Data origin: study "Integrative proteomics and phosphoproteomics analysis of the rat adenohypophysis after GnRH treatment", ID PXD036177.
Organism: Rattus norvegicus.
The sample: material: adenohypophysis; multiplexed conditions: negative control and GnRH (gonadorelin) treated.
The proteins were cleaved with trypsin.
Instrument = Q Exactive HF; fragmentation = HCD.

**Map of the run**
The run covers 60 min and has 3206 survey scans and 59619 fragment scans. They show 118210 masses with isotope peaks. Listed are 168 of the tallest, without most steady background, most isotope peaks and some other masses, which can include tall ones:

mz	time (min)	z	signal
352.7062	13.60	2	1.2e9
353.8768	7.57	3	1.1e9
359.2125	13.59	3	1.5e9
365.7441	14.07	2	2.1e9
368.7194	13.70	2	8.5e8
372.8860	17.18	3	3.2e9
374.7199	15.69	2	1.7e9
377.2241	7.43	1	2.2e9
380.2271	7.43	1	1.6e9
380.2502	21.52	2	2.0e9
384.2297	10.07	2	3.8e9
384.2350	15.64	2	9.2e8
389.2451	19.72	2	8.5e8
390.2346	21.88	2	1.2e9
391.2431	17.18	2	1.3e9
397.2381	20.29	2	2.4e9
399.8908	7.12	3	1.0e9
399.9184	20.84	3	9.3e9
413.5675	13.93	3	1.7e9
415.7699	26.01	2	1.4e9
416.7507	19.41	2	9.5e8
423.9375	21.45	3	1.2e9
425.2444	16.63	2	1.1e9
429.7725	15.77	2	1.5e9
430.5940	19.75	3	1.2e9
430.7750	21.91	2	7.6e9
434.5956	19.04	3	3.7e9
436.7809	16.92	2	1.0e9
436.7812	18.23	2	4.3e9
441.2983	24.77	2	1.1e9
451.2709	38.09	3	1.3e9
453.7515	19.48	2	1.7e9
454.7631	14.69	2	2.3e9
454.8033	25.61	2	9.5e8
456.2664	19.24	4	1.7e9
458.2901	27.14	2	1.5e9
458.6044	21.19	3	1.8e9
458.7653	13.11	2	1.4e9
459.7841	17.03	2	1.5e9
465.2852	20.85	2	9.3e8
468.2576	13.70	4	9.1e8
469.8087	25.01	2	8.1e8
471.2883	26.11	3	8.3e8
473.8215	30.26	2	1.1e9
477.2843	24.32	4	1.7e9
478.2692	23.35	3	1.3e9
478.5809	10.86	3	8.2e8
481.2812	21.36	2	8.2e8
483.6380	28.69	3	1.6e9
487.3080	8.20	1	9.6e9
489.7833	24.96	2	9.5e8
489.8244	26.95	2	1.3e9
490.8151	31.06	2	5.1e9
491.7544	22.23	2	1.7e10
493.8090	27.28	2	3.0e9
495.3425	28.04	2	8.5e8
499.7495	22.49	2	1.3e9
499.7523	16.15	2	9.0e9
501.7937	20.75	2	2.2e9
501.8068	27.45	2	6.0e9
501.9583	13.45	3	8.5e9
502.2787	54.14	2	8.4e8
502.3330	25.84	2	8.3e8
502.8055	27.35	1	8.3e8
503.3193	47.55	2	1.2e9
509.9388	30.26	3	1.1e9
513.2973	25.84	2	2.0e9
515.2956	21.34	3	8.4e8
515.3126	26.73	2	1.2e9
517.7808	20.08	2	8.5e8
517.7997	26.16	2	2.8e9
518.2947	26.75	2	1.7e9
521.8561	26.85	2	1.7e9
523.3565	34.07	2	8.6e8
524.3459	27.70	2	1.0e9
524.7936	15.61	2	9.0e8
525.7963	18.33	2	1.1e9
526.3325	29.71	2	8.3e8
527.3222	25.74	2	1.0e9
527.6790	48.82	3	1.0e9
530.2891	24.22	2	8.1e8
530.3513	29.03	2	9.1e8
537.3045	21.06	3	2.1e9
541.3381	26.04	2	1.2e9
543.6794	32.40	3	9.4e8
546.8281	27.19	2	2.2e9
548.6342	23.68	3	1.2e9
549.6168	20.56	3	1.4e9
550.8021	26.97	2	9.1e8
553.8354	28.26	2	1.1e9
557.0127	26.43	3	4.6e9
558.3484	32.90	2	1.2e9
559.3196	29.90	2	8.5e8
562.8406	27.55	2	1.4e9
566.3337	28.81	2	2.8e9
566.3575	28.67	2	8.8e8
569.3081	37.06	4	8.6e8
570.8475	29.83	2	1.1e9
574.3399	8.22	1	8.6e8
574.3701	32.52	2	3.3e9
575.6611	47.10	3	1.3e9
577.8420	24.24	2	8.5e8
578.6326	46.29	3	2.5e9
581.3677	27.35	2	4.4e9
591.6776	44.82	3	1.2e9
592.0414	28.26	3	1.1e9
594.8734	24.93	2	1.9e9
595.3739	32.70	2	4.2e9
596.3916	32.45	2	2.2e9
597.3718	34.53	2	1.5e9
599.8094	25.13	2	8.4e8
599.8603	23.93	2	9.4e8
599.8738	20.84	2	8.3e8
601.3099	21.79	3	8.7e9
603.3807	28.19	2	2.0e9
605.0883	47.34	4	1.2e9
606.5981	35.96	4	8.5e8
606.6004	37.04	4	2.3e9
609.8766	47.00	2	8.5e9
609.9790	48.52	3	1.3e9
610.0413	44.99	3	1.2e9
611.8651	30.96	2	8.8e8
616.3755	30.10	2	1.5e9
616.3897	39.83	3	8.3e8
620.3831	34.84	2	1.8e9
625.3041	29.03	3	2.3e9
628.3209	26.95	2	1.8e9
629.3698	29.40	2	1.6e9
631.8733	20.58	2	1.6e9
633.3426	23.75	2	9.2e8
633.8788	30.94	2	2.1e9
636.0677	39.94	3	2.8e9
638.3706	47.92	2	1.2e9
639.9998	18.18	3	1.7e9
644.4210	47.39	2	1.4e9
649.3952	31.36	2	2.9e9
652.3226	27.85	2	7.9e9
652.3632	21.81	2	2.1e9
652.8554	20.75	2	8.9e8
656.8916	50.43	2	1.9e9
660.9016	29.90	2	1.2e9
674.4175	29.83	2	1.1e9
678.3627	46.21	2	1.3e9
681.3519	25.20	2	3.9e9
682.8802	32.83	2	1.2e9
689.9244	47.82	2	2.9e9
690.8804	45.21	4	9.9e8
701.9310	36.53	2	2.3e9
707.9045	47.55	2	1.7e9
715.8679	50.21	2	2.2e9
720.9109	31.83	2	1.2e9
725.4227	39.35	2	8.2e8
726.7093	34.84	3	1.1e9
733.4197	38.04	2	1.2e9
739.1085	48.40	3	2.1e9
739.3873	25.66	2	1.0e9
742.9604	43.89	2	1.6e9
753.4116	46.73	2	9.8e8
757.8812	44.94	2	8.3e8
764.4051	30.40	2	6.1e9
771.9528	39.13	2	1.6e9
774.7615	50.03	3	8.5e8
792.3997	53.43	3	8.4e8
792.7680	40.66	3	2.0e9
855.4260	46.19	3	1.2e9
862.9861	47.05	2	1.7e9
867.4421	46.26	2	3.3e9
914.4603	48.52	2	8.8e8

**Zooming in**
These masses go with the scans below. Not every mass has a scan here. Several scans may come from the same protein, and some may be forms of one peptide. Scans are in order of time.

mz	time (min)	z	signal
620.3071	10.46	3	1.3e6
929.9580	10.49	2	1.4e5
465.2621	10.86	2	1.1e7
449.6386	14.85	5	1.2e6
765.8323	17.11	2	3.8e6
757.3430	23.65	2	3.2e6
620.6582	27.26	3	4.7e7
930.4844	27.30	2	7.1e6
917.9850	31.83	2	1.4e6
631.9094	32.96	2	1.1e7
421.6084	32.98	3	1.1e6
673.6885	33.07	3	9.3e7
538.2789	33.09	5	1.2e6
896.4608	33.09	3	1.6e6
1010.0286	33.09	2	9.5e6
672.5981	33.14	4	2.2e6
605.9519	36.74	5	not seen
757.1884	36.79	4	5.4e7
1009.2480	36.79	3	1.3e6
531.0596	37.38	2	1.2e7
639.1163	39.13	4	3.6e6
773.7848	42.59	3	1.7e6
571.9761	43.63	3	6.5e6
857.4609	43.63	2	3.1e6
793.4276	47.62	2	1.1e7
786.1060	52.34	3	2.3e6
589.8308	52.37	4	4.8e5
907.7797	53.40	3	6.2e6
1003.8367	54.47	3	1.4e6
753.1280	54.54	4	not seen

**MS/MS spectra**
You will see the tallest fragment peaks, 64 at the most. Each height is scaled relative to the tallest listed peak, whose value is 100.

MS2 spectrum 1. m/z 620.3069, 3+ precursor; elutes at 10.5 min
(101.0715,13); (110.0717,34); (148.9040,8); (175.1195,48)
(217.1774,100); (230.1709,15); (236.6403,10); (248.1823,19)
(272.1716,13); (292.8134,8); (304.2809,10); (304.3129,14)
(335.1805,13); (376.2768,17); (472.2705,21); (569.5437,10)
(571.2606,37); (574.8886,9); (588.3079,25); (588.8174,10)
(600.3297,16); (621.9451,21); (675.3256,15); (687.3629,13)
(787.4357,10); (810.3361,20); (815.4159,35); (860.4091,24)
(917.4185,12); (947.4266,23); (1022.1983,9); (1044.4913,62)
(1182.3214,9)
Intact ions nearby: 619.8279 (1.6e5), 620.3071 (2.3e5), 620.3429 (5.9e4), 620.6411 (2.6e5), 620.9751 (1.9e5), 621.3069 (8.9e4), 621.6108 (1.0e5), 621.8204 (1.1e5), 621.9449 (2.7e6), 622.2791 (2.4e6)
Peak labels: 175.1195 [y(1) +R]; 675.3256 [y(6)]; 860.4091 [y(8) +GQ]; 947.4266 [y(9) +S]; 1044.4913 [y(10) +P]; 472.2705 [b(2) +[TMT6plex]-NQ]; 600.3297 [b(3) +Q]; 687.3629 [b(4) +S]; 815.4159 [b(5) +Q]; 571.2606 [y(5)-NH3]; 101.0715 [immonium Q]; 230.1709 [whole tag]
Sequences that fit: {"[TMT6plex]-NQQSQPSGQSPQGMR": 0.99}

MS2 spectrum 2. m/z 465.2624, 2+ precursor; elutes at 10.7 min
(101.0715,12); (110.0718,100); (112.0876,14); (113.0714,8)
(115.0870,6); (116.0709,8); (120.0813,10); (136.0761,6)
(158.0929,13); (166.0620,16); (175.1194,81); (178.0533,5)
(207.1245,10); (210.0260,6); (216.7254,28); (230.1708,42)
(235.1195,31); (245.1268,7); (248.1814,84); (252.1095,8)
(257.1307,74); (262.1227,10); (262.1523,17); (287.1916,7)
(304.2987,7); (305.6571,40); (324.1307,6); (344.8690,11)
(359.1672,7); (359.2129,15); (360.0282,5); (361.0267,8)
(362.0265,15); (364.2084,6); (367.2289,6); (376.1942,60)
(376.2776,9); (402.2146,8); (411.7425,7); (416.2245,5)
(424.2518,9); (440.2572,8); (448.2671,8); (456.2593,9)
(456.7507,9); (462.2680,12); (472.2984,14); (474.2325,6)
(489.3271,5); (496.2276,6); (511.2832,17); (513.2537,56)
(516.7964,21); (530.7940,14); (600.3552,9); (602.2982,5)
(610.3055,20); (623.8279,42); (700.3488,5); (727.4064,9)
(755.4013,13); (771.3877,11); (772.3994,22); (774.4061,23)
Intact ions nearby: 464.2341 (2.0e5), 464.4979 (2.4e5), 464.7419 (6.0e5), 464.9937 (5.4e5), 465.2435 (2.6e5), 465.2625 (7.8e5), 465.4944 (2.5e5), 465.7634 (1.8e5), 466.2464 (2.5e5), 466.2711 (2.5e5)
Peak labels: no assignments
Sequences that fit: no confident match

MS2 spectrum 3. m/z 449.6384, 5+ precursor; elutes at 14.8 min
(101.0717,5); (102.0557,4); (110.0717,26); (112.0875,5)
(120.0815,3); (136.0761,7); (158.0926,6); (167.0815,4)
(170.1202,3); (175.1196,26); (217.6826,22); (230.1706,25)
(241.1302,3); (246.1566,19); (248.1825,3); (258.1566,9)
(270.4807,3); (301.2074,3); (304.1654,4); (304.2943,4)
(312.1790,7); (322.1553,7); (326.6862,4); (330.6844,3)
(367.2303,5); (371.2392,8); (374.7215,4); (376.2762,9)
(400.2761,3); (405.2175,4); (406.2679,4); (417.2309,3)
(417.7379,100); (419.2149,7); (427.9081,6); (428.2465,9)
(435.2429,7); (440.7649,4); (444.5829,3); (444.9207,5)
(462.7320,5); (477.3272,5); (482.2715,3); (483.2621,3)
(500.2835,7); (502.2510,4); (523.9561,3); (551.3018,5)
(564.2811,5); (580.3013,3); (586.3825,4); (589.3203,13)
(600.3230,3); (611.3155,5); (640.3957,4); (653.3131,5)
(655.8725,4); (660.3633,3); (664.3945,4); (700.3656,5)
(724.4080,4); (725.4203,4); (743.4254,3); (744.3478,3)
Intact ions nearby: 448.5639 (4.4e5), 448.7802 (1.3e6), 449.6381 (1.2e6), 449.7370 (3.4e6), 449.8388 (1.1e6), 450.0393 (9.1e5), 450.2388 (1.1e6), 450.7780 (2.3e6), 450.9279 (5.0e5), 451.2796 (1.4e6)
Peak labels: 175.1196 [y(1) +R]; 322.1553 [y(2) +M[Oxidation]]; 435.2429 [y(3) +I]; 564.2811 [y(4) +E]; 367.2303 [b(1) +[TMT6plex]-H]; 700.3656 [b(4) +FGE]; 419.2149 [b(5)^2 +H]; 462.7320 [b(6)^2 +S]; 427.9081 [b(7)^3 +K[TMT6plex]]; 158.0926 [y(1)-NH3]; 258.1566 [y(2)-CH4SO]; 371.2392 [y(3)-CH4SO]; 417.2309 [y(3)-H2O]; 500.2835 [y(4)-CH4SO]; 101.0717 [immonium Q]; 102.0557 [immonium E]; 110.0717 [immonium H]; 112.0875 [immonium R-NH3]; 120.0815 [immonium F]; 230.1706 [whole tag]; 428.2465 [b(7)^3 iso1]
Sequences that fit: {"[TMT6plex]-HFGEHSK[TMT6plex]PSSQEIM[Oxidation]R": 0.99}

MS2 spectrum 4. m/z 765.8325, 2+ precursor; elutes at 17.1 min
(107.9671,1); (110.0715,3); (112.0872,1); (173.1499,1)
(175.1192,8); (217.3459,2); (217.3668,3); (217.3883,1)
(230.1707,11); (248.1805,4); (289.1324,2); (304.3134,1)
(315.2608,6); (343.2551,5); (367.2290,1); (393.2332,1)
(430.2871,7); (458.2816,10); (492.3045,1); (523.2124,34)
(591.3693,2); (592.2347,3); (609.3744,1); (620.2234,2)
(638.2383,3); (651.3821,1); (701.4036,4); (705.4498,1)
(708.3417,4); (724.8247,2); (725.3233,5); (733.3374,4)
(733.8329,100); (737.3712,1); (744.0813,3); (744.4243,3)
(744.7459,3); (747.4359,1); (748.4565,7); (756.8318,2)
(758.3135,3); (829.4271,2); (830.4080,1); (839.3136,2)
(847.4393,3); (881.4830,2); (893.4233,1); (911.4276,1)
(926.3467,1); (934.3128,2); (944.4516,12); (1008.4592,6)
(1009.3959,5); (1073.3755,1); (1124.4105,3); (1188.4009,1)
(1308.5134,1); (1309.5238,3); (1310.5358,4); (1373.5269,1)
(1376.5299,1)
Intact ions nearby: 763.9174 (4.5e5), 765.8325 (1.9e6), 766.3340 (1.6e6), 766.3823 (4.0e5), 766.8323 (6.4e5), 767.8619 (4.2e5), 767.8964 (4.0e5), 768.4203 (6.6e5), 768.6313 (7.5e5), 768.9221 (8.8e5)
Peak labels: 175.1192 [y(1) +R]; 523.2124 [y(4) +GC[Carbamidomethyl]M]; 638.2383 [y(5) +N[Deamidated]]; 839.3136 [y(7) +SN]; 926.3467 [y(8) +S]; 1073.3755 [y(9) +M[Oxidation]]; 1188.4009 [y(10) +D]; 343.2551 [b(1) +[TMT6plex]-I]; 458.2816 [b(2) +D]; 893.4233 [b(6)]; 1008.4592 [b(7) +N[Deamidated]]; 289.1324 [y(2)-NH3]; 1124.4105 [y(10)-CH4SO]; 829.4271 [b(6)-CH4SO]; 944.4516 [b(7)-CH4SO]; 315.2608 [a(1)]; 430.2871 [a(2)]; 733.8329 [precursor-CH4SO^2]; 756.8318 [precursor-H2O^2]; 112.0872 [immonium R-NH3]; 230.1707 [whole tag]
Sequences that fit: {"[TMT6plex]-IDM[Oxidation]SSNN[Deamidated]GC[Carbamidomethyl]MR": 0.99}

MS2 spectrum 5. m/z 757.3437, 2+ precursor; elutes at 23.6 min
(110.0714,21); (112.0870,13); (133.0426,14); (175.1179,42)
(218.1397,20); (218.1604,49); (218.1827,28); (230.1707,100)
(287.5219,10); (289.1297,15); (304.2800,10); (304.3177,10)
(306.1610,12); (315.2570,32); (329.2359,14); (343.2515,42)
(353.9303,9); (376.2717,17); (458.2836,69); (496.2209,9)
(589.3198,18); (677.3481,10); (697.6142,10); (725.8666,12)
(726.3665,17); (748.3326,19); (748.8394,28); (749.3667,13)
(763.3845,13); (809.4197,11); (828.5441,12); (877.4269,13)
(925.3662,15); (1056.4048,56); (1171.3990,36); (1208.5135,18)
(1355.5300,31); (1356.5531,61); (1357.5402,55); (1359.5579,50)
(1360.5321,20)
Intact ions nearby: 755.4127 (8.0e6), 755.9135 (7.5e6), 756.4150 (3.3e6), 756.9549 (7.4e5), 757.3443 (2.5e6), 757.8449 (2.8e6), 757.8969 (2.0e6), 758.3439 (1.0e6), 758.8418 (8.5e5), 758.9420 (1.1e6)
Relative to scan 4, this peptide measures about 16.98 Da lighter. The peaks in common include scan 4's b(1), b(2) and y(1). Moved by the same mass: scan 4's y(9) to 1056.4048.
Peak labels: 175.1179 [y(1) +R]; 306.1610 [y(2) +M]; 925.3662 [y(8)]; 1056.4048 [y(9) +M]; 343.2515 [b(1) +[TMT6plex]-I]; 458.2836 [b(2) +D]; 589.3198 [b(3) +M]; 763.3845 [b(5) +SS]; 877.4269 [b(6) +N]; 1208.5135 [b(9) +NGC[Carbamidomethyl]]; 289.1297 [y(2)-NH3]; 315.2570 [a(1)]; 748.3326 [precursor-H2O^2]; 748.8394 [precursor-NH3^2]; 112.0870 [immonium R-NH3]; 133.0426 [immonium C(cam)]; 230.1707 [whole tag]
Sequences that fit: {"[TMT6plex]-IDMSSNNGC[Carbamidomethyl]MR": 0.99}

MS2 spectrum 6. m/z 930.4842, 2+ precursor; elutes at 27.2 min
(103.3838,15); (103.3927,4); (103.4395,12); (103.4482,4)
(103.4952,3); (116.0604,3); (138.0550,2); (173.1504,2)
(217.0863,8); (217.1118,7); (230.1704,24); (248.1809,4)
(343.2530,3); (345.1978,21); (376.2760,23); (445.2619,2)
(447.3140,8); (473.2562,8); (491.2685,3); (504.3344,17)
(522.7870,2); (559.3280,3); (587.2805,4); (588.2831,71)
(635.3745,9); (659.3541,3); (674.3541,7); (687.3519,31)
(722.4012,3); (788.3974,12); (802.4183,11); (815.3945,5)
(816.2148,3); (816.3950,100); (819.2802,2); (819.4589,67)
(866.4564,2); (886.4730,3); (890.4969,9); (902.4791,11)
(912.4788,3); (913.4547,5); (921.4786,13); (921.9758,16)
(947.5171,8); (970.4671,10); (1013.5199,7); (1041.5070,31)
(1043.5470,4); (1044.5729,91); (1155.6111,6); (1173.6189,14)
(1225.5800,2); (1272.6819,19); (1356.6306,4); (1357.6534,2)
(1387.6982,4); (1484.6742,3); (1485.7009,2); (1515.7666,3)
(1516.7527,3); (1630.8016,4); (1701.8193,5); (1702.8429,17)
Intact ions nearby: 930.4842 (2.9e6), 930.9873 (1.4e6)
Peak labels: 376.2760 [y(1) +K[TMT6plex]]; 447.3140 [y(2) +A]; 504.3344 [y(3) +G]; 635.3745 [y(4) +M]; 722.4012 [y(5) +S]; 819.4589 [y(6) +P]; 890.4969 [y(7) +A]; 947.5171 [y(8) +G]; 1044.5729 [y(9) +P]; 522.7870 [y(9)^2]; 1173.6189 [y(10) +E]; 1272.6819 [y(11) +V]; 1387.6982 [y(12) +D]; 1515.7666 [y(13) +Q]; 345.1978 [b(1) +[TMT6plex]-D]; 473.2562 [b(2) +Q]; 588.2831 [b(3) +D]; 687.3519 [b(4) +V]; 816.3950 [b(5) +E]; 913.4547 [b(6) +P]; 970.4671 [b(7) +G]; 1041.5070 [b(8) +A]; 1225.5800 [b(10) +PS]; 1356.6306 [b(11) +M]; 1155.6111 [y(10)-H2O]; 445.2619 [a(2)]; 659.3541 [a(4)]; 788.3974 [a(5)]; 921.4786 [precursor-H2O^2]; 921.9758 [precursor-NH3^2]; 230.1704 [whole tag]
Sequences that fit: {"[TMT6plex]-DQDVEPGAPSMGAK[TMT6plex]": 0.99}

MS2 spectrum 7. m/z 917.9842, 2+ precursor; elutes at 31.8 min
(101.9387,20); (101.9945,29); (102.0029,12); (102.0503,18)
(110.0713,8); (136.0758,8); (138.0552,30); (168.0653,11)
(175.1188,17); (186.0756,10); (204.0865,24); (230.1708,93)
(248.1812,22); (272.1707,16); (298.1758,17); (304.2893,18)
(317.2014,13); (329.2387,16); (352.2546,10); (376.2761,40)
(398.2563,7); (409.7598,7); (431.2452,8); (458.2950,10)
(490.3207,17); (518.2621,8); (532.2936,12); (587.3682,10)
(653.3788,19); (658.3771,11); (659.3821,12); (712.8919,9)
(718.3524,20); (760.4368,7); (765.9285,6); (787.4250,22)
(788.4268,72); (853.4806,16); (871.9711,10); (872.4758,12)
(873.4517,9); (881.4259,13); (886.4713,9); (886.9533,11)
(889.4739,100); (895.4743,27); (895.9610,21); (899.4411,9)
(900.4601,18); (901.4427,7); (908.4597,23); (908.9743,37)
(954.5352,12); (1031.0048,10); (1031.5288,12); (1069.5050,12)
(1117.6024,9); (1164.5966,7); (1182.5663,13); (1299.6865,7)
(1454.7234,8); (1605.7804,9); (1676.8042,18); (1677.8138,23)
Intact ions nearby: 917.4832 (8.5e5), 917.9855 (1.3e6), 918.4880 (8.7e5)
Peak labels: 376.2761 [y(1) +K[TMT6plex]]; 490.3207 [y(2) +N]; 653.3788 [y(3) +Y]; 954.5352 [y(6) +TSL]; 1117.6024 [y(7) +Y]; 317.2014 [b(1) +[TMT6plex]-S]; 431.2452 [b(2) +N]; 532.2936 [b(3) +T]; 718.3524 [b(5) +GE]; 881.4259 [b(6) +Y]; 1069.5050 [b(8) +TS]; 1182.5663 [b(9) +L]; 1164.5966 [b(9)-H2O]; 908.9743 [precursor-H2O^2]; 136.0758 [immonium Y]; 230.1708 [whole tag]
Sequences that fit: {"[TMT6plex]-SNTGEYTSLYNK[TMT6plex]": 0.99}

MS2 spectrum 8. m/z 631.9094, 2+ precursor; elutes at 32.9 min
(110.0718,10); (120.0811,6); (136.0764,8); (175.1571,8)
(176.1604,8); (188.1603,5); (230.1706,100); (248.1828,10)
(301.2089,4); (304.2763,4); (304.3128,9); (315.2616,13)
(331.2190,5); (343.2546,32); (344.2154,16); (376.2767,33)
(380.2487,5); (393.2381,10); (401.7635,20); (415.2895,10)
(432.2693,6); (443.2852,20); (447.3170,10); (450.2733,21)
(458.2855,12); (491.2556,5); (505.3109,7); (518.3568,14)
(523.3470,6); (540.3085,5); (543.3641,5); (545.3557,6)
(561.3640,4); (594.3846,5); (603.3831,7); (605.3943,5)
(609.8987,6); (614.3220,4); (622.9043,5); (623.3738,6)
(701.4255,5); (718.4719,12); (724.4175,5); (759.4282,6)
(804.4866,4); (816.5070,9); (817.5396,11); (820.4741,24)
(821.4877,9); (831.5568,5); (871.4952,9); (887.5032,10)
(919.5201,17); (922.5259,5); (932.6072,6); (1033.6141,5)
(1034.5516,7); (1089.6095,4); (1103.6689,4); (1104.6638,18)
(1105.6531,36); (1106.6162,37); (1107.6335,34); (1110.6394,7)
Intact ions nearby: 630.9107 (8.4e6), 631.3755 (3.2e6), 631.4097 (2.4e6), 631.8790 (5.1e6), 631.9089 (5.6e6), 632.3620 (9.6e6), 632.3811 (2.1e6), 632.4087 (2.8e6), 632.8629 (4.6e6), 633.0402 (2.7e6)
Peak labels: 376.2767 [y(1) +K[TMT6plex]]; 447.3170 [y(2) +A]; 518.3568 [y(3) +A]; 718.4719 [y(5) +SI]; 831.5568 [y(6) +I]; 932.6072 [y(7) +T]; 331.2190 [b(1) +[TMT6plex]-T]; 432.2693 [b(2) +T]; 545.3557 [b(3) +I]; 816.5070 [b(6) +SIA]; 622.9043 [precursor-H2O^2]; 230.1706 [whole tag]
Sequences that fit: {"[TMT6plex]-TTISIAAK[TMT6plex]": 0.99}

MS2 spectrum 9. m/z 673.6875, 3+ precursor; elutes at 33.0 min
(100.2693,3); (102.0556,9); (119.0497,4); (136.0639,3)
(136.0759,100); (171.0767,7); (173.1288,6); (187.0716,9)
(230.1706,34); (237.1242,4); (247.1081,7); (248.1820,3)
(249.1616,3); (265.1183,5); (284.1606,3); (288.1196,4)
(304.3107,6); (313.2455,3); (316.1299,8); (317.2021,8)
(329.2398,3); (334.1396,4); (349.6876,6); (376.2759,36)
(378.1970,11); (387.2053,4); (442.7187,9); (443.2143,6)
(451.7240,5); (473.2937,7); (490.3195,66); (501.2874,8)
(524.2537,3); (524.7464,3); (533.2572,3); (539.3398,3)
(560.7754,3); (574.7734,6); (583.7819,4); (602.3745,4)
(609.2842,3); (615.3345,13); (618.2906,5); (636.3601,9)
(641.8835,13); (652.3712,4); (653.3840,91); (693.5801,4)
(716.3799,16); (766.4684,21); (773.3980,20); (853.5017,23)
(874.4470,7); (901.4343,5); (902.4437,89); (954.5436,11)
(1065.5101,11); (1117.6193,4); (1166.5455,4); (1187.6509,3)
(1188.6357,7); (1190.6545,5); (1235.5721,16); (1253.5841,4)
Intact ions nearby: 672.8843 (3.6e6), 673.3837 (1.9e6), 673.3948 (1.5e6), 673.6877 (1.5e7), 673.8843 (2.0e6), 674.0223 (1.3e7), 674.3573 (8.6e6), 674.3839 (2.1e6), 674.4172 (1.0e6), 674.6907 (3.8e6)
Against scan 7, the neutral mass is about 184.09 Da heavier. The peaks in common include scan 7's b(1), y(1), y(2), y(3), y(6) and y(7). Moved by the same mass: scan 7's b(2) to 615.3345 (b(4) here), b(3) to 716.3799 (b(5) here), b(5) to 902.4437 (b(7) here), b(6) to 1065.5101 (b(8) here), b(8) to 1253.5841 (b(10) here).
Peak labels: 376.2759 [y(1) +K[TMT6plex]]; 490.3195 [y(2) +N]; 653.3840 [y(3) +Y]; 766.4684 [y(4) +L]; 853.5017 [y(5) +S]; 954.5436 [y(6) +T]; 1117.6193 [y(7) +Y]; 317.2021 [b(1) +[TMT6plex]-S]; 501.2874 [b(3) +PS]; 615.3345 [b(4) +N]; 716.3799 [b(5) +T]; 773.3980 [b(6) +G]; 902.4437 [b(7) +E]; 1065.5101 [b(8) +Y]; 1166.5455 [b(9) +T]; 1253.5841 [b(10) +S]; 636.3601 [y(3)-NH3]; 1235.5721 [b(10)-H2O]; 473.2937 [a(3)]; 874.4470 [a(7)]; 187.0716 [internal GE]; 237.1242 [internal YT-CO]; 247.1081 [internal YT-H2O]; 265.1183 [internal YT]; 288.1196 [internal TGE]; 102.0556 [immonium E]; 136.0759 [immonium Y]; 230.1706 [whole tag]
Sequences that fit: {"[TMT6plex]-SPSNTGEYTSLYNK[TMT6plex]": 0.99}

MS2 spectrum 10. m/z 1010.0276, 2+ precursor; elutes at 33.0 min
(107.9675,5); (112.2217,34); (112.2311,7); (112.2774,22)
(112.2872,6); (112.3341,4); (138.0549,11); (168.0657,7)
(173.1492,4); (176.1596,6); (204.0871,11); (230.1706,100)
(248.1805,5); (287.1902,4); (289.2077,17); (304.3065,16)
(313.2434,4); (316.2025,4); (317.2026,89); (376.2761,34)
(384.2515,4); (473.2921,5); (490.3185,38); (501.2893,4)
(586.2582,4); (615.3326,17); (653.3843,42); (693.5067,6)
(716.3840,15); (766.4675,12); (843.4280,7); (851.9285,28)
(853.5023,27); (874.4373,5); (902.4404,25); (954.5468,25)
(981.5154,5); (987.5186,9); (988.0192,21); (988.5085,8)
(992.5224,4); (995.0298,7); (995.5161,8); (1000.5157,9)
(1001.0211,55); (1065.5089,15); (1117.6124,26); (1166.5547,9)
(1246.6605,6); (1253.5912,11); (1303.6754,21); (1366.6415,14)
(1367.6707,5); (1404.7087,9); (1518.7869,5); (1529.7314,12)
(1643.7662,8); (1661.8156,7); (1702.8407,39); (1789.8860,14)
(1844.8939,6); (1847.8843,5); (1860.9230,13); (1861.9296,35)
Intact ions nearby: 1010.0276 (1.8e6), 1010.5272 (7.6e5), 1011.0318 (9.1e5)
Same neutral mass as scan 9, at another charge and at about the same time. The peaks in common include scan 9's b(10), y(1), y(2), y(3), y(4), y(5), y(6) and y(7).
Peak labels: 376.2761 [y(1) +K[TMT6plex]]; 490.3185 [y(2) +N]; 653.3843 [y(3) +Y]; 766.4675 [y(4) +L]; 853.5023 [y(5) +S]; 954.5468 [y(6) +T]; 1117.6124 [y(7) +Y]; 1246.6605 [y(8) +E]; 1303.6754 [y(9) +G]; 1404.7087 [y(10) +T]; 1518.7869 [y(11) +N]; 1702.8407 [y(13) +PS]; 851.9285 [y(13)^2]; 317.2026 [b(1) +[TMT6plex]-S]; 501.2893 [b(3) +PS]; 615.3326 [b(4) +N]; 716.3840 [b(5) +T]; 902.4404 [b(7) +GE]; 1065.5089 [b(8) +Y]; 1166.5547 [b(9) +T]; 1253.5912 [b(10) +S]; 1529.7314 [b(12) +LY]; 1643.7662 [b(13) +N]; 843.4280 [y(13)-NH3^2]; 289.2077 [a(1)]; 473.2921 [a(3)]; 1001.0211 [precursor-H2O^2]; 230.1706 [whole tag]
Sequences that fit: {"[TMT6plex]-SPSNTGEYTSLYNK[TMT6plex]": 0.99}

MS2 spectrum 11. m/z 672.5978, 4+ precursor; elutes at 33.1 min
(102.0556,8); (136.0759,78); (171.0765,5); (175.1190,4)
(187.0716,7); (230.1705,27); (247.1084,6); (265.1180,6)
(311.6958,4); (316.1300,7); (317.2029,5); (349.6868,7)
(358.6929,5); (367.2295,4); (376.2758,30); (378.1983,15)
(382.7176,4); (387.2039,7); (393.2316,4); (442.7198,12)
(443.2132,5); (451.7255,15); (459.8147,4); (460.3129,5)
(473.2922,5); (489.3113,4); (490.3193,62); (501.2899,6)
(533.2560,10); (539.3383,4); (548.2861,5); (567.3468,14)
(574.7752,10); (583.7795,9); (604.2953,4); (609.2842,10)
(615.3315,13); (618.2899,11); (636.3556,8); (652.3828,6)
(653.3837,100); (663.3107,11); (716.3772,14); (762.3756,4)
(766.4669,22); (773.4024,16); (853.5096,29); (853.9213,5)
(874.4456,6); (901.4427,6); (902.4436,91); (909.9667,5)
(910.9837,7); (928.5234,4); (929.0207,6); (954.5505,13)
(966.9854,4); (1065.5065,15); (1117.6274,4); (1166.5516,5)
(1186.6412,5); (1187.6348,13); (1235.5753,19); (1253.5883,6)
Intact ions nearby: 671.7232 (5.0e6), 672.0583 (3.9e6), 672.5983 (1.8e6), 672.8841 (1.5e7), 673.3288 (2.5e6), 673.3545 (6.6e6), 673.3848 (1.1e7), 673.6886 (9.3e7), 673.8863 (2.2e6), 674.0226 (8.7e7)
Against scan 9, the neutral mass is about 668.32 Da heavier. Recurring here: that scan's b(3), b(4), b(5), b(6), b(7), b(8), b(9) and b(10).
Peak labels: 317.2029 [b(1) +[TMT6plex]-S]; 501.2899 [b(3) +PS]; 615.3315 [b(4) +N]; 716.3772 [b(5) +T]; 773.4024 [b(6) +G]; 902.4436 [b(7) +E]; 1065.5065 [b(8) +Y]; 1166.5516 [b(9) +T]; 1253.5883 [b(10) +S]; 1235.5753 [b(10)-H2O]; 473.2922 [a(3)]; 874.4456 [a(7)]; 102.0556 [immonium E]; 136.0759 [immonium Y]; 230.1705 [whole tag]
Sequences that fit: {"[TMT6plex]-SPSNTGEYTSLYNK[TMT6plex]VAAQGEL": 0.90}

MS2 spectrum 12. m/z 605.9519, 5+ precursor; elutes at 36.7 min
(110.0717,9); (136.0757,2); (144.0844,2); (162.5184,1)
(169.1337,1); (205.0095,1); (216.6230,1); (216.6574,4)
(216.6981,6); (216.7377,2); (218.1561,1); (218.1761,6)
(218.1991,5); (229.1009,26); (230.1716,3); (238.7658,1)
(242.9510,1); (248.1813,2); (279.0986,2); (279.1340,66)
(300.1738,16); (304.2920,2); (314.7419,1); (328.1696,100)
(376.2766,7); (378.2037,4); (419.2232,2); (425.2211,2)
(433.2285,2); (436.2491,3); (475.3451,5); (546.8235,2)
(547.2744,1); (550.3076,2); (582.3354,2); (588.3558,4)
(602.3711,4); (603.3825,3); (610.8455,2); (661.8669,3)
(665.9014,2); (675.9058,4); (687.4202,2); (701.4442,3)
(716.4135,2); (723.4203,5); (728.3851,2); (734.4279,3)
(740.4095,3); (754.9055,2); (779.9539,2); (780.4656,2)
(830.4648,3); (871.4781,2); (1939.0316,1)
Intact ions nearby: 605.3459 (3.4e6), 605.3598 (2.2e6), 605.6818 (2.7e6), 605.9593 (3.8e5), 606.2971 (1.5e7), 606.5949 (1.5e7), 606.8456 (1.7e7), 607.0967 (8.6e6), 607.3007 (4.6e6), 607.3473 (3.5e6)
Peak labels: 376.2766 [y(1) +K[TMT6plex]]; 546.8235 [y(5)^2]; 582.3354 [y(6)^2 +A]; 610.8455 [y(7)^2 +G]; 740.4095 [y(10)^2 +SAT]; 588.3558 [b(4)]; 701.4442 [b(5) +I]; 675.9058 [b(8)^2 +EYK[TMT6plex]]; 136.0757 [immonium Y]; 230.1716 [whole tag]
Sequences that fit: {"[TMT6plex]-SLTGIEYK[TMT6plex]PVSATGAEDK[TMT6plex]DK[TMT6plex]": 0.90}

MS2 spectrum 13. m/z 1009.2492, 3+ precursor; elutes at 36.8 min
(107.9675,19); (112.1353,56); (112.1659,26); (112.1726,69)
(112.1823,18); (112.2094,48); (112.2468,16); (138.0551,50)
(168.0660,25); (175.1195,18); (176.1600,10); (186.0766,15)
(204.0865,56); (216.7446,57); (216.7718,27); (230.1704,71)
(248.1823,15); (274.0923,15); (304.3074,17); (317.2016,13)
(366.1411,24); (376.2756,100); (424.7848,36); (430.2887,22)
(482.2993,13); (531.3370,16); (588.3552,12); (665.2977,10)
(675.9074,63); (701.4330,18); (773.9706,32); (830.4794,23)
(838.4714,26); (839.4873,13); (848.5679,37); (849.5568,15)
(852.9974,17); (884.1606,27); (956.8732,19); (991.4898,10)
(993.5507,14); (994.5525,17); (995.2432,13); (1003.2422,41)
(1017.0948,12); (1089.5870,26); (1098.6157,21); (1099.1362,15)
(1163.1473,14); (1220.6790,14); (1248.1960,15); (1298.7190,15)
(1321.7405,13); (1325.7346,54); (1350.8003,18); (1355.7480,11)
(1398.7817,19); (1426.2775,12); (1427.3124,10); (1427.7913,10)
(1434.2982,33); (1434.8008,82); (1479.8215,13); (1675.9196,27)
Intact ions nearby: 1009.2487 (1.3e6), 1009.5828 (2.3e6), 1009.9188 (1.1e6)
The same neutral mass as scan 12, at another charge and at about the same time. The peaks in common include scan 12's b(4), b(5), b(8)^2 and y(1).
Peak labels: 376.2756 [y(1) +K[TMT6plex]]; 848.5679 [y(3) +K[TMT6plex]D]; 424.7848 [y(3)^2]; 482.2993 [y(4)^2 +D]; 1220.6790 [y(7) +GAE]; 1321.7405 [y(8) +T]; 1479.8215 [y(10) +SA]; 1675.9196 [y(12) +PV]; 838.4714 [y(12)^2]; 1017.0948 [y(13)^2 +K[TMT6plex]]; 1098.6157 [y(14)^2 +Y]; 1163.1473 [y(15)^2 +E]; 1248.1960 [y(17)^2 +GI]; 1298.7190 [y(18)^2 +T]; 317.2016 [b(1) +[TMT6plex]-S]; 430.2887 [b(2) +L]; 531.3370 [b(3) +T]; 588.3552 [b(4) +G]; 701.4330 [b(5) +I]; 830.4794 [b(6) +E]; 993.5507 [b(7) +Y]; 1350.8003 [b(8) +K[TMT6plex]]; 675.9074 [b(8)^2]; 773.9706 [b(10)^2 +PV]; 852.9974 [b(12)^2 +SA]; 1089.5870 [b(17)^2]; 1325.7346 [b(19)^2 +K[TMT6plex]D]; 1003.2422 [precursor-H2O^3]; 230.1704 [whole tag]; 994.5525 [b(7) iso1]
Sequences that fit: {"[TMT6plex]-SLTGIEYK[TMT6plex]PVSATGAEDK[TMT6plex]DK[TMT6plex]": 0.99}

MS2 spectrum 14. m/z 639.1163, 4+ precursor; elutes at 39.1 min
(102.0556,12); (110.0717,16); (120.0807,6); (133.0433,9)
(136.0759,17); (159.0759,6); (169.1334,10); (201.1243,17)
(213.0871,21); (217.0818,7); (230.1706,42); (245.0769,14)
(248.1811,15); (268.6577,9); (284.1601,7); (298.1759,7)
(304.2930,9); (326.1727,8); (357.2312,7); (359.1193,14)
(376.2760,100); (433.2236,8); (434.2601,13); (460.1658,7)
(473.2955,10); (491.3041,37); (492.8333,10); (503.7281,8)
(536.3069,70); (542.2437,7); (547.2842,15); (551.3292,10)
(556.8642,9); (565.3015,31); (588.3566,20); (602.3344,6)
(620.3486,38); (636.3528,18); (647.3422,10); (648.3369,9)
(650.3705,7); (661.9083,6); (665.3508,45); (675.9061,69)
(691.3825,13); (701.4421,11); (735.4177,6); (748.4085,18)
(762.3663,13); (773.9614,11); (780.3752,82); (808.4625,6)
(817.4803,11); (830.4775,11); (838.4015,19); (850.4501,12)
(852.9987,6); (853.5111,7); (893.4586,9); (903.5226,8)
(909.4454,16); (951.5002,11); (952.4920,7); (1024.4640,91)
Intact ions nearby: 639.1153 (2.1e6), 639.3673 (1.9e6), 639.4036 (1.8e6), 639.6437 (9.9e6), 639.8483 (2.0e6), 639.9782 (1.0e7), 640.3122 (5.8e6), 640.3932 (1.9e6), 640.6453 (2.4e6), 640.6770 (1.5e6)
Compared with scan 12, the neutral mass is about 472.29 Da lighter. The peaks in common include scan 12's b(4), b(5), b(8)^2 and y(1).
Peak labels: 376.2760 [y(1) +K[TMT6plex]]; 491.3041 [y(2) +D]; 620.3486 [y(3) +E]; 691.3825 [y(4) +A]; 748.4085 [y(5) +G]; 602.3344 [y(10)^2]; 588.3566 [b(4)]; 701.4421 [b(5) +I]; 830.4775 [b(6) +E]; 675.9061 [b(8)^2 +YK[TMT6plex]]; 773.9614 [b(10)^2 +PV]; 817.4803 [b(11)^2 +S]; 852.9987 [b(12)^2 +A]; 903.5226 [b(13)^2 +T]; 473.2955 [y(2)-H2O]; 808.4625 [b(11)-H2O^2]; 284.1601 [internal PVS]; 650.3705 [internal EYK[TMT6plex]]; 102.0556 [immonium E]; 136.0759 [immonium Y]; 230.1706 [whole tag]
Sequences that fit: {"[TMT6plex]-SLTGIEYK[TMT6plex]PVSATGAEDK[TMT6plex]": 0.99}

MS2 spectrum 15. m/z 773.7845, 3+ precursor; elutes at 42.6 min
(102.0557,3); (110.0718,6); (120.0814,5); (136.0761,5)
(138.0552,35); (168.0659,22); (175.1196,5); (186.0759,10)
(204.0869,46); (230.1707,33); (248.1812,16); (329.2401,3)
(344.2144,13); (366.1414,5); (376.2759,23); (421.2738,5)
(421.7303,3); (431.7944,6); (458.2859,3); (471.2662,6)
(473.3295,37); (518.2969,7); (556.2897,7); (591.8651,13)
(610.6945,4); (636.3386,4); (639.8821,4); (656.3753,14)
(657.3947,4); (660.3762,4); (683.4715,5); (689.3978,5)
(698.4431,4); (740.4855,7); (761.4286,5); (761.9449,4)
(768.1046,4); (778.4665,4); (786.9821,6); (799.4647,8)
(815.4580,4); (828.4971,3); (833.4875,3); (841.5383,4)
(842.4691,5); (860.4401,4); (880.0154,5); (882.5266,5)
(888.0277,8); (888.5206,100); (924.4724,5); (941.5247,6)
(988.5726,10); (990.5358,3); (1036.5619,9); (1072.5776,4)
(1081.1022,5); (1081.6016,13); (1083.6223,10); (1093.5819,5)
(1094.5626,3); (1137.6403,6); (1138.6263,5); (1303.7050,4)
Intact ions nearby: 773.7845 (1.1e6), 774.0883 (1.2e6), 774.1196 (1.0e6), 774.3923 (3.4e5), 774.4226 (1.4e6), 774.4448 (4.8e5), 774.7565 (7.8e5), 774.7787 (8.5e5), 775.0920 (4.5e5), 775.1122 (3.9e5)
Peak labels: 376.2759 [y(1) +K[TMT6plex]]; 473.3295 [y(2) +P]; 882.5266 [y(11)^2]; 988.5726 [y(13)^2 +PD]; 344.2144 [b(1) +[TMT6plex]-N]; 556.2897 [b(3) +PD]; 591.8651 [b(7)^2]; 924.4724 [y(5)-NH3]; 768.1046 [precursor-NH3^3]; 136.0761 [immonium Y]; 230.1707 [whole tag]
Sequences that fit: {"[TMT6plex]-NPDVGLK[TMT6plex]PVW[Dioxidation]YSPK[TMT6plex]": 0.30}

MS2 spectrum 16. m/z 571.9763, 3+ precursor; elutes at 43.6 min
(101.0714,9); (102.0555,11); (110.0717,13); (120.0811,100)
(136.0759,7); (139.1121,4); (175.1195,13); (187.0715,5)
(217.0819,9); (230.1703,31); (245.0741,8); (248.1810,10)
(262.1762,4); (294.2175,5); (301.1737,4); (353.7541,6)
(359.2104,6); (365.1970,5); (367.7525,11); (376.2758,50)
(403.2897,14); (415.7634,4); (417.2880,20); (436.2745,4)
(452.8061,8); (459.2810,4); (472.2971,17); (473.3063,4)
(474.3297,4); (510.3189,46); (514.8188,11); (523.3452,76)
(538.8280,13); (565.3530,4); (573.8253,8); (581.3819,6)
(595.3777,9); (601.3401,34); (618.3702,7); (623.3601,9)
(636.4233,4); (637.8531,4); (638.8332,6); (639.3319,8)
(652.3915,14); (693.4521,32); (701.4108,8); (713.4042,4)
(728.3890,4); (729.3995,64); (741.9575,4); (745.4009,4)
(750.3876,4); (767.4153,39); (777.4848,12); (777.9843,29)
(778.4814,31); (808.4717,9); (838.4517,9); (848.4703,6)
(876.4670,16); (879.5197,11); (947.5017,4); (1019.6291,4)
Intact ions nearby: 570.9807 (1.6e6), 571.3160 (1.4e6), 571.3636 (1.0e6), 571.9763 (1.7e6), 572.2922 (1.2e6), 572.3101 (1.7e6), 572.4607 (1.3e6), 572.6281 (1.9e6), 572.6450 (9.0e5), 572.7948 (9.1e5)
Peak labels: 376.2758 [y(1) +K[TMT6plex]]; 523.3452 [y(2) +F]; 262.1762 [y(2)^2]; 652.3915 [y(3) +E]; 767.4153 [y(4) +N[Deamidated]]; 838.4517 [y(5) +A]; 359.2104 [b(1) +[TMT6plex]-E]; 472.2971 [b(2) +L]; 601.3401 [b(3) +E]; 729.3995 [b(4) +Q]; 876.4670 [b(5) +F]; 947.5017 [b(6) +A]; 750.3876 [y(4)-NH3]; 848.4703 [a(5)]; 187.0715 [internal AN[Deamidated]]; 101.0714 [immonium Q]; 102.0555 [immonium E]; 120.0811 [immonium F]; 230.1703 [whole tag]
Sequences that fit: {"[TMT6plex]-ELEQFAN[Deamidated]EFK[TMT6plex]": 0.99}

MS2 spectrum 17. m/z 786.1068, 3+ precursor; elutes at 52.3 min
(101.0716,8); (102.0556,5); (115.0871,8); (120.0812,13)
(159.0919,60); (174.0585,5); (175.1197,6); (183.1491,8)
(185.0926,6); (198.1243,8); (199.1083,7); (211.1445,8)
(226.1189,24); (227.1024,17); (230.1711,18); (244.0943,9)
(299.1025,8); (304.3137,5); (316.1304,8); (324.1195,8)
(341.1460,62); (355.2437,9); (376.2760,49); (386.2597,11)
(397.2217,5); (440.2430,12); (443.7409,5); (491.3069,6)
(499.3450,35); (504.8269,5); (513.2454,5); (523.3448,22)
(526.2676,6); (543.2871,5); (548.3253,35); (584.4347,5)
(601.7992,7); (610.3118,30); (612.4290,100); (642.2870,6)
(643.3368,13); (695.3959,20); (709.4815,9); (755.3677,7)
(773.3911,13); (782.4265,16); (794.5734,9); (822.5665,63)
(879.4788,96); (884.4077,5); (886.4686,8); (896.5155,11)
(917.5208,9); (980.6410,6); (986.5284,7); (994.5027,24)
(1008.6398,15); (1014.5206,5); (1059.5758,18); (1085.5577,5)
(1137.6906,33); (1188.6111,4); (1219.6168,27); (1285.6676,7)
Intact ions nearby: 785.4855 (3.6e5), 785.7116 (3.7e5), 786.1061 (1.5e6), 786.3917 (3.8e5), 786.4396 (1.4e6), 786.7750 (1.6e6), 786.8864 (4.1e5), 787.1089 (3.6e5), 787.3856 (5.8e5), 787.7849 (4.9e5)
Peak labels: 376.2760 [y(1) +K[TMT6plex]]; 491.3069 [y(2) +D]; 548.3253 [y(3) +G]; 695.3959 [y(4) +F]; 782.4265 [y(5) +S]; 879.4788 [y(6) +P]; 440.2430 [y(6)^2]; 994.5027 [y(7) +D]; 1219.6168 [y(9) +PQ]; 610.3118 [y(9)^2]; 386.2597 [b(2) +[TMT6plex]-GV]; 499.3450 [b(3) +I]; 612.4290 [b(4) +L]; 709.4815 [b(5) +P]; 822.5665 [b(6) +I]; 1008.6398 [b(7) +W]; 1137.6906 [b(8) +E]; 601.7992 [y(9)-NH3^2]; 584.4347 [a(4)]; 794.5734 [a(6)]; 183.1491 [internal LP-CO]; 185.0926 [internal PS]; 198.1243 [internal PQ-CO]; 199.1083 [internal EP-CO]; 211.1445 [internal LP]; 226.1189 [internal PQ]; 227.1024 [internal EP]; 244.0943 [internal QD]; 316.1304 [internal WE]; 341.1460 [internal PQD]; 397.2217 [internal PIW]; 526.2676 [internal PIWE]; 101.0716 [immonium Q]; 102.0556 [immonium E]; 120.0812 [immonium F]; 159.0919 [immonium W]; 230.1711 [whole tag]
Sequences that fit: {"[TMT6plex]-GVILPIWEPQDPSFGDK[TMT6plex]": 0.99}

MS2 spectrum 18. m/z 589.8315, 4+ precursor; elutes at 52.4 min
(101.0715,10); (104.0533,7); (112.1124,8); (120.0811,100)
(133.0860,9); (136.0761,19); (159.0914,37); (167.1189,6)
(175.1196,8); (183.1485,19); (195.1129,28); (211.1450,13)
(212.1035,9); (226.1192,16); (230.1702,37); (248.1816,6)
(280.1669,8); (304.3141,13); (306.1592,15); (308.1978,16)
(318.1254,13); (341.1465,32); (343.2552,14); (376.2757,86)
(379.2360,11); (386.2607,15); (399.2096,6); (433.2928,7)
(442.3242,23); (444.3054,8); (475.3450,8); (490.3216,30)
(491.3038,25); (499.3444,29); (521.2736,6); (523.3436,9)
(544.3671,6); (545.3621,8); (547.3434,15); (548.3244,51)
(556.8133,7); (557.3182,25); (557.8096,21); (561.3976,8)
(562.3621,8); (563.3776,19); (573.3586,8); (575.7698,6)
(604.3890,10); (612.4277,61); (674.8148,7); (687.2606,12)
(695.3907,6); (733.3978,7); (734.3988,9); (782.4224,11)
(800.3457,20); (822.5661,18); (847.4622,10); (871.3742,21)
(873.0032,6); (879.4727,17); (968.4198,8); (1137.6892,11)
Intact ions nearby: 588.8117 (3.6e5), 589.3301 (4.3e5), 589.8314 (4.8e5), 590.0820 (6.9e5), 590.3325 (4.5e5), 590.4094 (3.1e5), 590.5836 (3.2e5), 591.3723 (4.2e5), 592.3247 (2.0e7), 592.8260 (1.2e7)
Same neutral mass as scan 17, at another charge and at about the same time. Recurring here: scan 17's b(6), b(8), y(1), y(2), y(3), y(4), y(5) and y(6).
Peak labels: 376.2757 [y(1) +K[TMT6plex]]; 491.3038 [y(2) +D]; 548.3244 [y(3) +G]; 695.3907 [y(4) +F]; 782.4224 [y(5) +S]; 879.4727 [y(6) +P]; 386.2607 [b(2) +[TMT6plex]-GV]; 499.3444 [b(3) +I]; 612.4277 [b(4) +L]; 822.5661 [b(6) +PI]; 1137.6892 [b(8) +WE]; 183.1485 [internal LP-CO]; 211.1450 [internal LP]; 226.1192 [internal PQ]; 341.1465 [internal PQD]; 101.0715 [immonium Q]; 120.0811 [immonium F]; 159.0914 [immonium W]; 230.1702 [whole tag]
Sequences that fit: {"[TMT6plex]-GVILPIWEPQDPSFGDK[TMT6plex]": 0.99}

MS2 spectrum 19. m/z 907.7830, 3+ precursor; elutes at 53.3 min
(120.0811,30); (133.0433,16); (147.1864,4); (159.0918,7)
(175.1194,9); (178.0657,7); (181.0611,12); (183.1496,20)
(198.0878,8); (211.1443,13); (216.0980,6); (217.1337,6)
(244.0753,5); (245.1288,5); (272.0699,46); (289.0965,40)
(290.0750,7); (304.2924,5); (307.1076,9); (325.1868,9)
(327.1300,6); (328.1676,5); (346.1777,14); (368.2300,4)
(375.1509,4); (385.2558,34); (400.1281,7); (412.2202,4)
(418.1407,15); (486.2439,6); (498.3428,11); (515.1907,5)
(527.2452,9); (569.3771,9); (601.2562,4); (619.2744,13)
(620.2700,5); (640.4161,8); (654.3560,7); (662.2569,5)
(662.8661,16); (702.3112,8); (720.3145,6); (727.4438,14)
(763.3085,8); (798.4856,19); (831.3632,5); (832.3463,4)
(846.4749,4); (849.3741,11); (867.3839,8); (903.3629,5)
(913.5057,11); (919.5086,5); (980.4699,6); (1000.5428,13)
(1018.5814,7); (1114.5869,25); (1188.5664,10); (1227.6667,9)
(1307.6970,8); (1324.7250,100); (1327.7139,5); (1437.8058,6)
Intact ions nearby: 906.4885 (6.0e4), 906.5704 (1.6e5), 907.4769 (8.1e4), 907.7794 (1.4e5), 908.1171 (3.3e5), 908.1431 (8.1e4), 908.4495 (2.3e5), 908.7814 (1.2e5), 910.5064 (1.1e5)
Peak labels: 175.1194 [y(1) +R]; 385.2558 [y(3) +PL]; 498.3428 [y(4) +L]; 569.3771 [y(5) +A]; 640.4161 [y(6) +A]; 727.4438 [y(7) +S]; 798.4856 [y(8) +A]; 913.5057 [y(9) +D]; 1000.5428 [y(10) +S]; 1114.5869 [y(11) +N]; 1227.6667 [y(12) +L]; 1324.7250 [y(13) +P]; 662.8661 [y(13)^2]; 1437.8058 [y(14) +I]; 418.1407 [b(3) +[Acetyl]-SC[Carbamidomethyl]Q]; 515.1907 [b(4) +P]; 662.2569 [b(5) +F]; 763.3085 [b(6) +T]; 368.2300 [y(3)-NH3]; 1307.6970 [y(13)-NH3]; 654.3560 [y(13)-NH3^2]; 272.0699 [b(2)-H2O]; 400.1281 [b(3)-H2O]; 903.3629 [b(8)-H2O]; 183.1496 [internal IP-CO]; 211.1443 [internal IP]; 217.1337 [internal PF-CO]; 245.1288 [internal PF]; 289.0965 [internal C[Carbamidomethyl]Q]; 325.1868 [internal PLN]; 328.1676 [internal PFT-H2O]; 346.1777 [internal PFT]; 375.1509 [internal TSAD]; 412.2202 [internal PLNS]; 527.2452 [internal PLNSD]; 619.2744 [internal PFTSAD]; 120.0811 [immonium F]; 133.0433 [immonium C(cam)]
Sequences that fit: {"[Acetyl]-SC[Carbamidomethyl]QPFTSADTFIPLNSDASAALPLR": 0.99}

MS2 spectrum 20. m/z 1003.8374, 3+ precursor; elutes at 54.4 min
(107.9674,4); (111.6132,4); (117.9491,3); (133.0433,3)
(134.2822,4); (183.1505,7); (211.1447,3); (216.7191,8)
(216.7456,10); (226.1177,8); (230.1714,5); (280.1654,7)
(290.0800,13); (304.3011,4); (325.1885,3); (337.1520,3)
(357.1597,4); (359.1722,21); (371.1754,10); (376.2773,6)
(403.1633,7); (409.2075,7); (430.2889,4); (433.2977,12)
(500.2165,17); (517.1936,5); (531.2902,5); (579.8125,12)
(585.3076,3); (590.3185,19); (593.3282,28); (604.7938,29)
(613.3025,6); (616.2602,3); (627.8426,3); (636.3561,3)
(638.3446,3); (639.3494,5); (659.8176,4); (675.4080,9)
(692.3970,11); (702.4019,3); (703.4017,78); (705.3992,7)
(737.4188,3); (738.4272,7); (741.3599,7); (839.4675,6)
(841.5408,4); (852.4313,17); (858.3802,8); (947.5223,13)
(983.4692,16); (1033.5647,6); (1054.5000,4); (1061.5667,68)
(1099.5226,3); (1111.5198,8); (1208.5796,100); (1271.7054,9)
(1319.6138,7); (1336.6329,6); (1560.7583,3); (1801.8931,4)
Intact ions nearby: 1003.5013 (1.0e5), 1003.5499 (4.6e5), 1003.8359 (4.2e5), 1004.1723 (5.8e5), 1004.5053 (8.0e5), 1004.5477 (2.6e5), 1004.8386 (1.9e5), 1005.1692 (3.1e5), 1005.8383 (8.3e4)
Peak labels: 376.2773 [y(1) +K[TMT6plex]]; 433.2977 [y(2) +G]; 593.3282 [y(3) +C[Carbamidomethyl]]; 692.3970 [y(4) +V]; 852.4313 [y(5) +C[Carbamidomethyl]]; 983.4692 [y(6) +M]; 1054.5000 [y(7) +A]; 1111.5198 [y(8) +G]; 1208.5796 [y(9) +P]; 604.7938 [y(9)^2]; 1336.6329 [y(10) +Q]; 430.2889 [b(2) +[TMT6plex]-SL]; 590.3185 [b(3) +C[Carbamidomethyl]]; 703.4017 [b(4) +I]; 947.5223 [b(6) +PF]; 1061.5667 [b(7) +N]; 1271.7054 [b(9) +PL]; 1319.6138 [y(10)-NH3]; 675.4080 [a(4)]; 1033.5647 [a(7)]; 183.1505 [internal IP-CO]; 211.1447 [internal IP]; 226.1177 [internal QP]; 290.0800 [internal C[Carbamidomethyl]E]; 325.1885 [internal NPL]; 357.1597 [internal PGAM]; 359.1722 [internal PFN]; 371.1754 [internal C[Carbamidomethyl]IP]; 403.1633 [internal LC[Carbamidomethyl]E]; 500.2165 [internal PLC[Carbamidomethyl]E]; 517.1936 [internal PGAMC[Carbamidomethyl]]; 613.3025 [internal PLC[Carbamidomethyl]EL]; 616.2602 [internal PGAMC[Carbamidomethyl]V]; 741.3599 [internal PLC[Carbamidomethyl]ELQ]; 133.0433 [immonium C(cam)]; 230.1714 [whole tag]
Sequences that fit: {"[TMT6plex]-SLC[Carbamidomethyl]IPFNPLC[Carbamidomethyl]ELQPGAMC[Carbamidomethyl]VC[Carbamidomethyl]GK[TMT6plex]": 0.99}

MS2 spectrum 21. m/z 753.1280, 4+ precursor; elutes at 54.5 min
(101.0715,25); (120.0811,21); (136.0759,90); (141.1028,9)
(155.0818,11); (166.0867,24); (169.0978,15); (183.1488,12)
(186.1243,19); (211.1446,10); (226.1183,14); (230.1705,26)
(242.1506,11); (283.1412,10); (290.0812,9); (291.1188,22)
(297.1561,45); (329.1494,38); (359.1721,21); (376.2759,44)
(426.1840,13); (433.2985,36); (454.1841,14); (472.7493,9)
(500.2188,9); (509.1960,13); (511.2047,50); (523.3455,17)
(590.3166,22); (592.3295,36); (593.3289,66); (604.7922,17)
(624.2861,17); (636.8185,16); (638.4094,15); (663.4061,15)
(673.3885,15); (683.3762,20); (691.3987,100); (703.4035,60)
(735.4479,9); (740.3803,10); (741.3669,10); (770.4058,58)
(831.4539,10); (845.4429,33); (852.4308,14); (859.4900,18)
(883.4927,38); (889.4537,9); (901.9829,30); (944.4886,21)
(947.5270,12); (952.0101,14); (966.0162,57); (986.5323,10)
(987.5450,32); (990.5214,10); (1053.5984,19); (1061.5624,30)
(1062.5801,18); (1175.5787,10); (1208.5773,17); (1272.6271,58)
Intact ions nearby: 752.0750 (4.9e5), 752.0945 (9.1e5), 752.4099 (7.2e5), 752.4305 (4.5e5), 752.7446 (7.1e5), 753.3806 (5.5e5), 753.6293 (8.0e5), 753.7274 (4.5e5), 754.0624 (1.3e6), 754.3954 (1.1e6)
Same neutral mass as scan 20, in a different charge state and at about the same time. Shared peaks include scan 20's b(6), b(7), y(1), y(2), y(3), y(5), y(9) and y(9)^2.
Peak labels: 376.2759 [y(1) +K[TMT6plex]]; 433.2985 [y(2) +G]; 593.3289 [y(3) +C[Carbamidomethyl]]; 852.4308 [y(5) +C[Carbamidomethyl]V]; 1208.5773 [y(9)]; 604.7922 [y(9)^2]; 590.3166 [b(3) +[TMT6plex]-SLC[Carbamidomethyl]]; 703.4035 [b(4) +I]; 947.5270 [b(6) +PF]; 1061.5624 [b(7) +N]; 226.1183 [internal PGA]; 283.1412 [internal QPG]; 359.1721 [internal PFN]; 500.2188 [internal PLC[Carbamidomethyl]E]; 101.0715 [immonium Q]; 120.0811 [immonium F]; 230.1705 [whole tag]
Sequences that fit: {"[TMT6plex]-SLC[Carbamidomethyl]IPFNPLC[Carbamidomethyl]ELQPGAMC[Carbamidomethyl]VC[Carbamidomethyl]GK[TMT6plex]": 0.90}

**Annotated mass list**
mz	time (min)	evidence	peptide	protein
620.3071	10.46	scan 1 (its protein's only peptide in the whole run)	[TMT6plex]-NQQSQPSGQSPQGMR	Ep300 (rests on one peptide)
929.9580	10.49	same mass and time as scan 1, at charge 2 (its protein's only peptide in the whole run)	[TMT6plex]-NQQSQPSGQSPQGMR	Ep300 (rests on one peptide)
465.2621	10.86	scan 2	unassigned	-
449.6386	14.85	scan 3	[TMT6plex]-HFGEHSK[TMT6plex]PSSQEIM[Oxidation]R	Pou1f1
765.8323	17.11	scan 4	[TMT6plex]-IDM[Oxidation]SSNN[Deamidated]GC[Carbamidomethyl]MR	Eprs1
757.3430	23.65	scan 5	[TMT6plex]-IDMSSNNGC[Carbamidomethyl]MR	Eprs1
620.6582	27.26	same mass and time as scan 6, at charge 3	[TMT6plex]-DQDVEPGAPSMGAK[TMT6plex]	Eprs1
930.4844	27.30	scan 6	[TMT6plex]-DQDVEPGAPSMGAK[TMT6plex]	Eprs1
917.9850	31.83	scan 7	[TMT6plex]-SNTGEYTSLYNK[TMT6plex]	Eprs1
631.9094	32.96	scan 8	[TMT6plex]-TTISIAAK[TMT6plex]	Pou1f1
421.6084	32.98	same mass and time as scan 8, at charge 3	[TMT6plex]-TTISIAAK[TMT6plex]	Pou1f1
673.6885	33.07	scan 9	[TMT6plex]-SPSNTGEYTSLYNK[TMT6plex]	Eprs1
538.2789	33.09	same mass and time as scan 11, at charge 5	[TMT6plex]-SPSNTGEYTSLYNK[TMT6plex]VAAQGEL	Eprs1
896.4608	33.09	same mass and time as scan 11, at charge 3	[TMT6plex]-SPSNTGEYTSLYNK[TMT6plex]VAAQGEL	Eprs1
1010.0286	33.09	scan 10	[TMT6plex]-SPSNTGEYTSLYNK[TMT6plex]	Eprs1
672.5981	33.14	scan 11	[TMT6plex]-SPSNTGEYTSLYNK[TMT6plex]VAAQGEL	Eprs1
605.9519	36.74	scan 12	[TMT6plex]-SLTGIEYK[TMT6plex]PVSATGAEDK[TMT6plex]DK[TMT6plex]	Eprs1
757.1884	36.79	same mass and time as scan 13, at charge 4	[TMT6plex]-SLTGIEYK[TMT6plex]PVSATGAEDK[TMT6plex]DK[TMT6plex]	Eprs1
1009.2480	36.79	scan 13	[TMT6plex]-SLTGIEYK[TMT6plex]PVSATGAEDK[TMT6plex]DK[TMT6plex]	Eprs1
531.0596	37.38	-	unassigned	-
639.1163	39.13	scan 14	[TMT6plex]-SLTGIEYK[TMT6plex]PVSATGAEDK[TMT6plex]	Eprs1
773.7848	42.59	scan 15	[TMT6plex]-NPDVGLK[TMT6plex]PVW[Dioxidation]YSPK[TMT6plex] (only a guess)	Eprs1, if the peptide is right
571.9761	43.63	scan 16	[TMT6plex]-ELEQFAN[Deamidated]EFK[TMT6plex]	Pou1f1
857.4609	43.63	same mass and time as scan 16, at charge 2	[TMT6plex]-ELEQFAN[Deamidated]EFK[TMT6plex]	Pou1f1
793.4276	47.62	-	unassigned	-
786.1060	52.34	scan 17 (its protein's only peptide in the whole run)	[TMT6plex]-GVILPIWEPQDPSFGDK[TMT6plex]	Slc8a1 (rests on one peptide)
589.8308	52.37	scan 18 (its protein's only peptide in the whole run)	[TMT6plex]-GVILPIWEPQDPSFGDK[TMT6plex]	Slc8a1 (rests on one peptide)
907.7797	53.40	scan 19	[Acetyl]-SC[Carbamidomethyl]QPFTSADTFIPLNSDASAALPLR	Pou1f1
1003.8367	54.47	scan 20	[TMT6plex]-SLC[Carbamidomethyl]IPFNPLC[Carbamidomethyl]ELQPGAMC[Carbamidomethyl]VC[Carbamidomethyl]GK[TMT6plex]	Eprs1
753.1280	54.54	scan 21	[TMT6plex]-SLC[Carbamidomethyl]IPFNPLC[Carbamidomethyl]ELQPGAMC[Carbamidomethyl]VC[Carbamidomethyl]GK[TMT6plex]	Eprs1

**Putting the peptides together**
- Scans 3, 8, 16 and 19: 4 peptides of Pituitary-specific positive transcription factor 1 (Pou1f1, P10037). These scans cover residues 2-26, 131-140, 219-226 and 232-246 of its 291 residues.
- Scans 4, 5, 6, 7, 9, 10, 11, 12, 13, 14, 20 and 21: 8 peptides of Bifunctional glutamate/proline--tRNA ligase (Eprs1, A0A8I6GJ92). These scans cover residues 342-352, 823-843, 951-970 and 1471-1506 of its 1519 residues. Scan 15 may belong here too.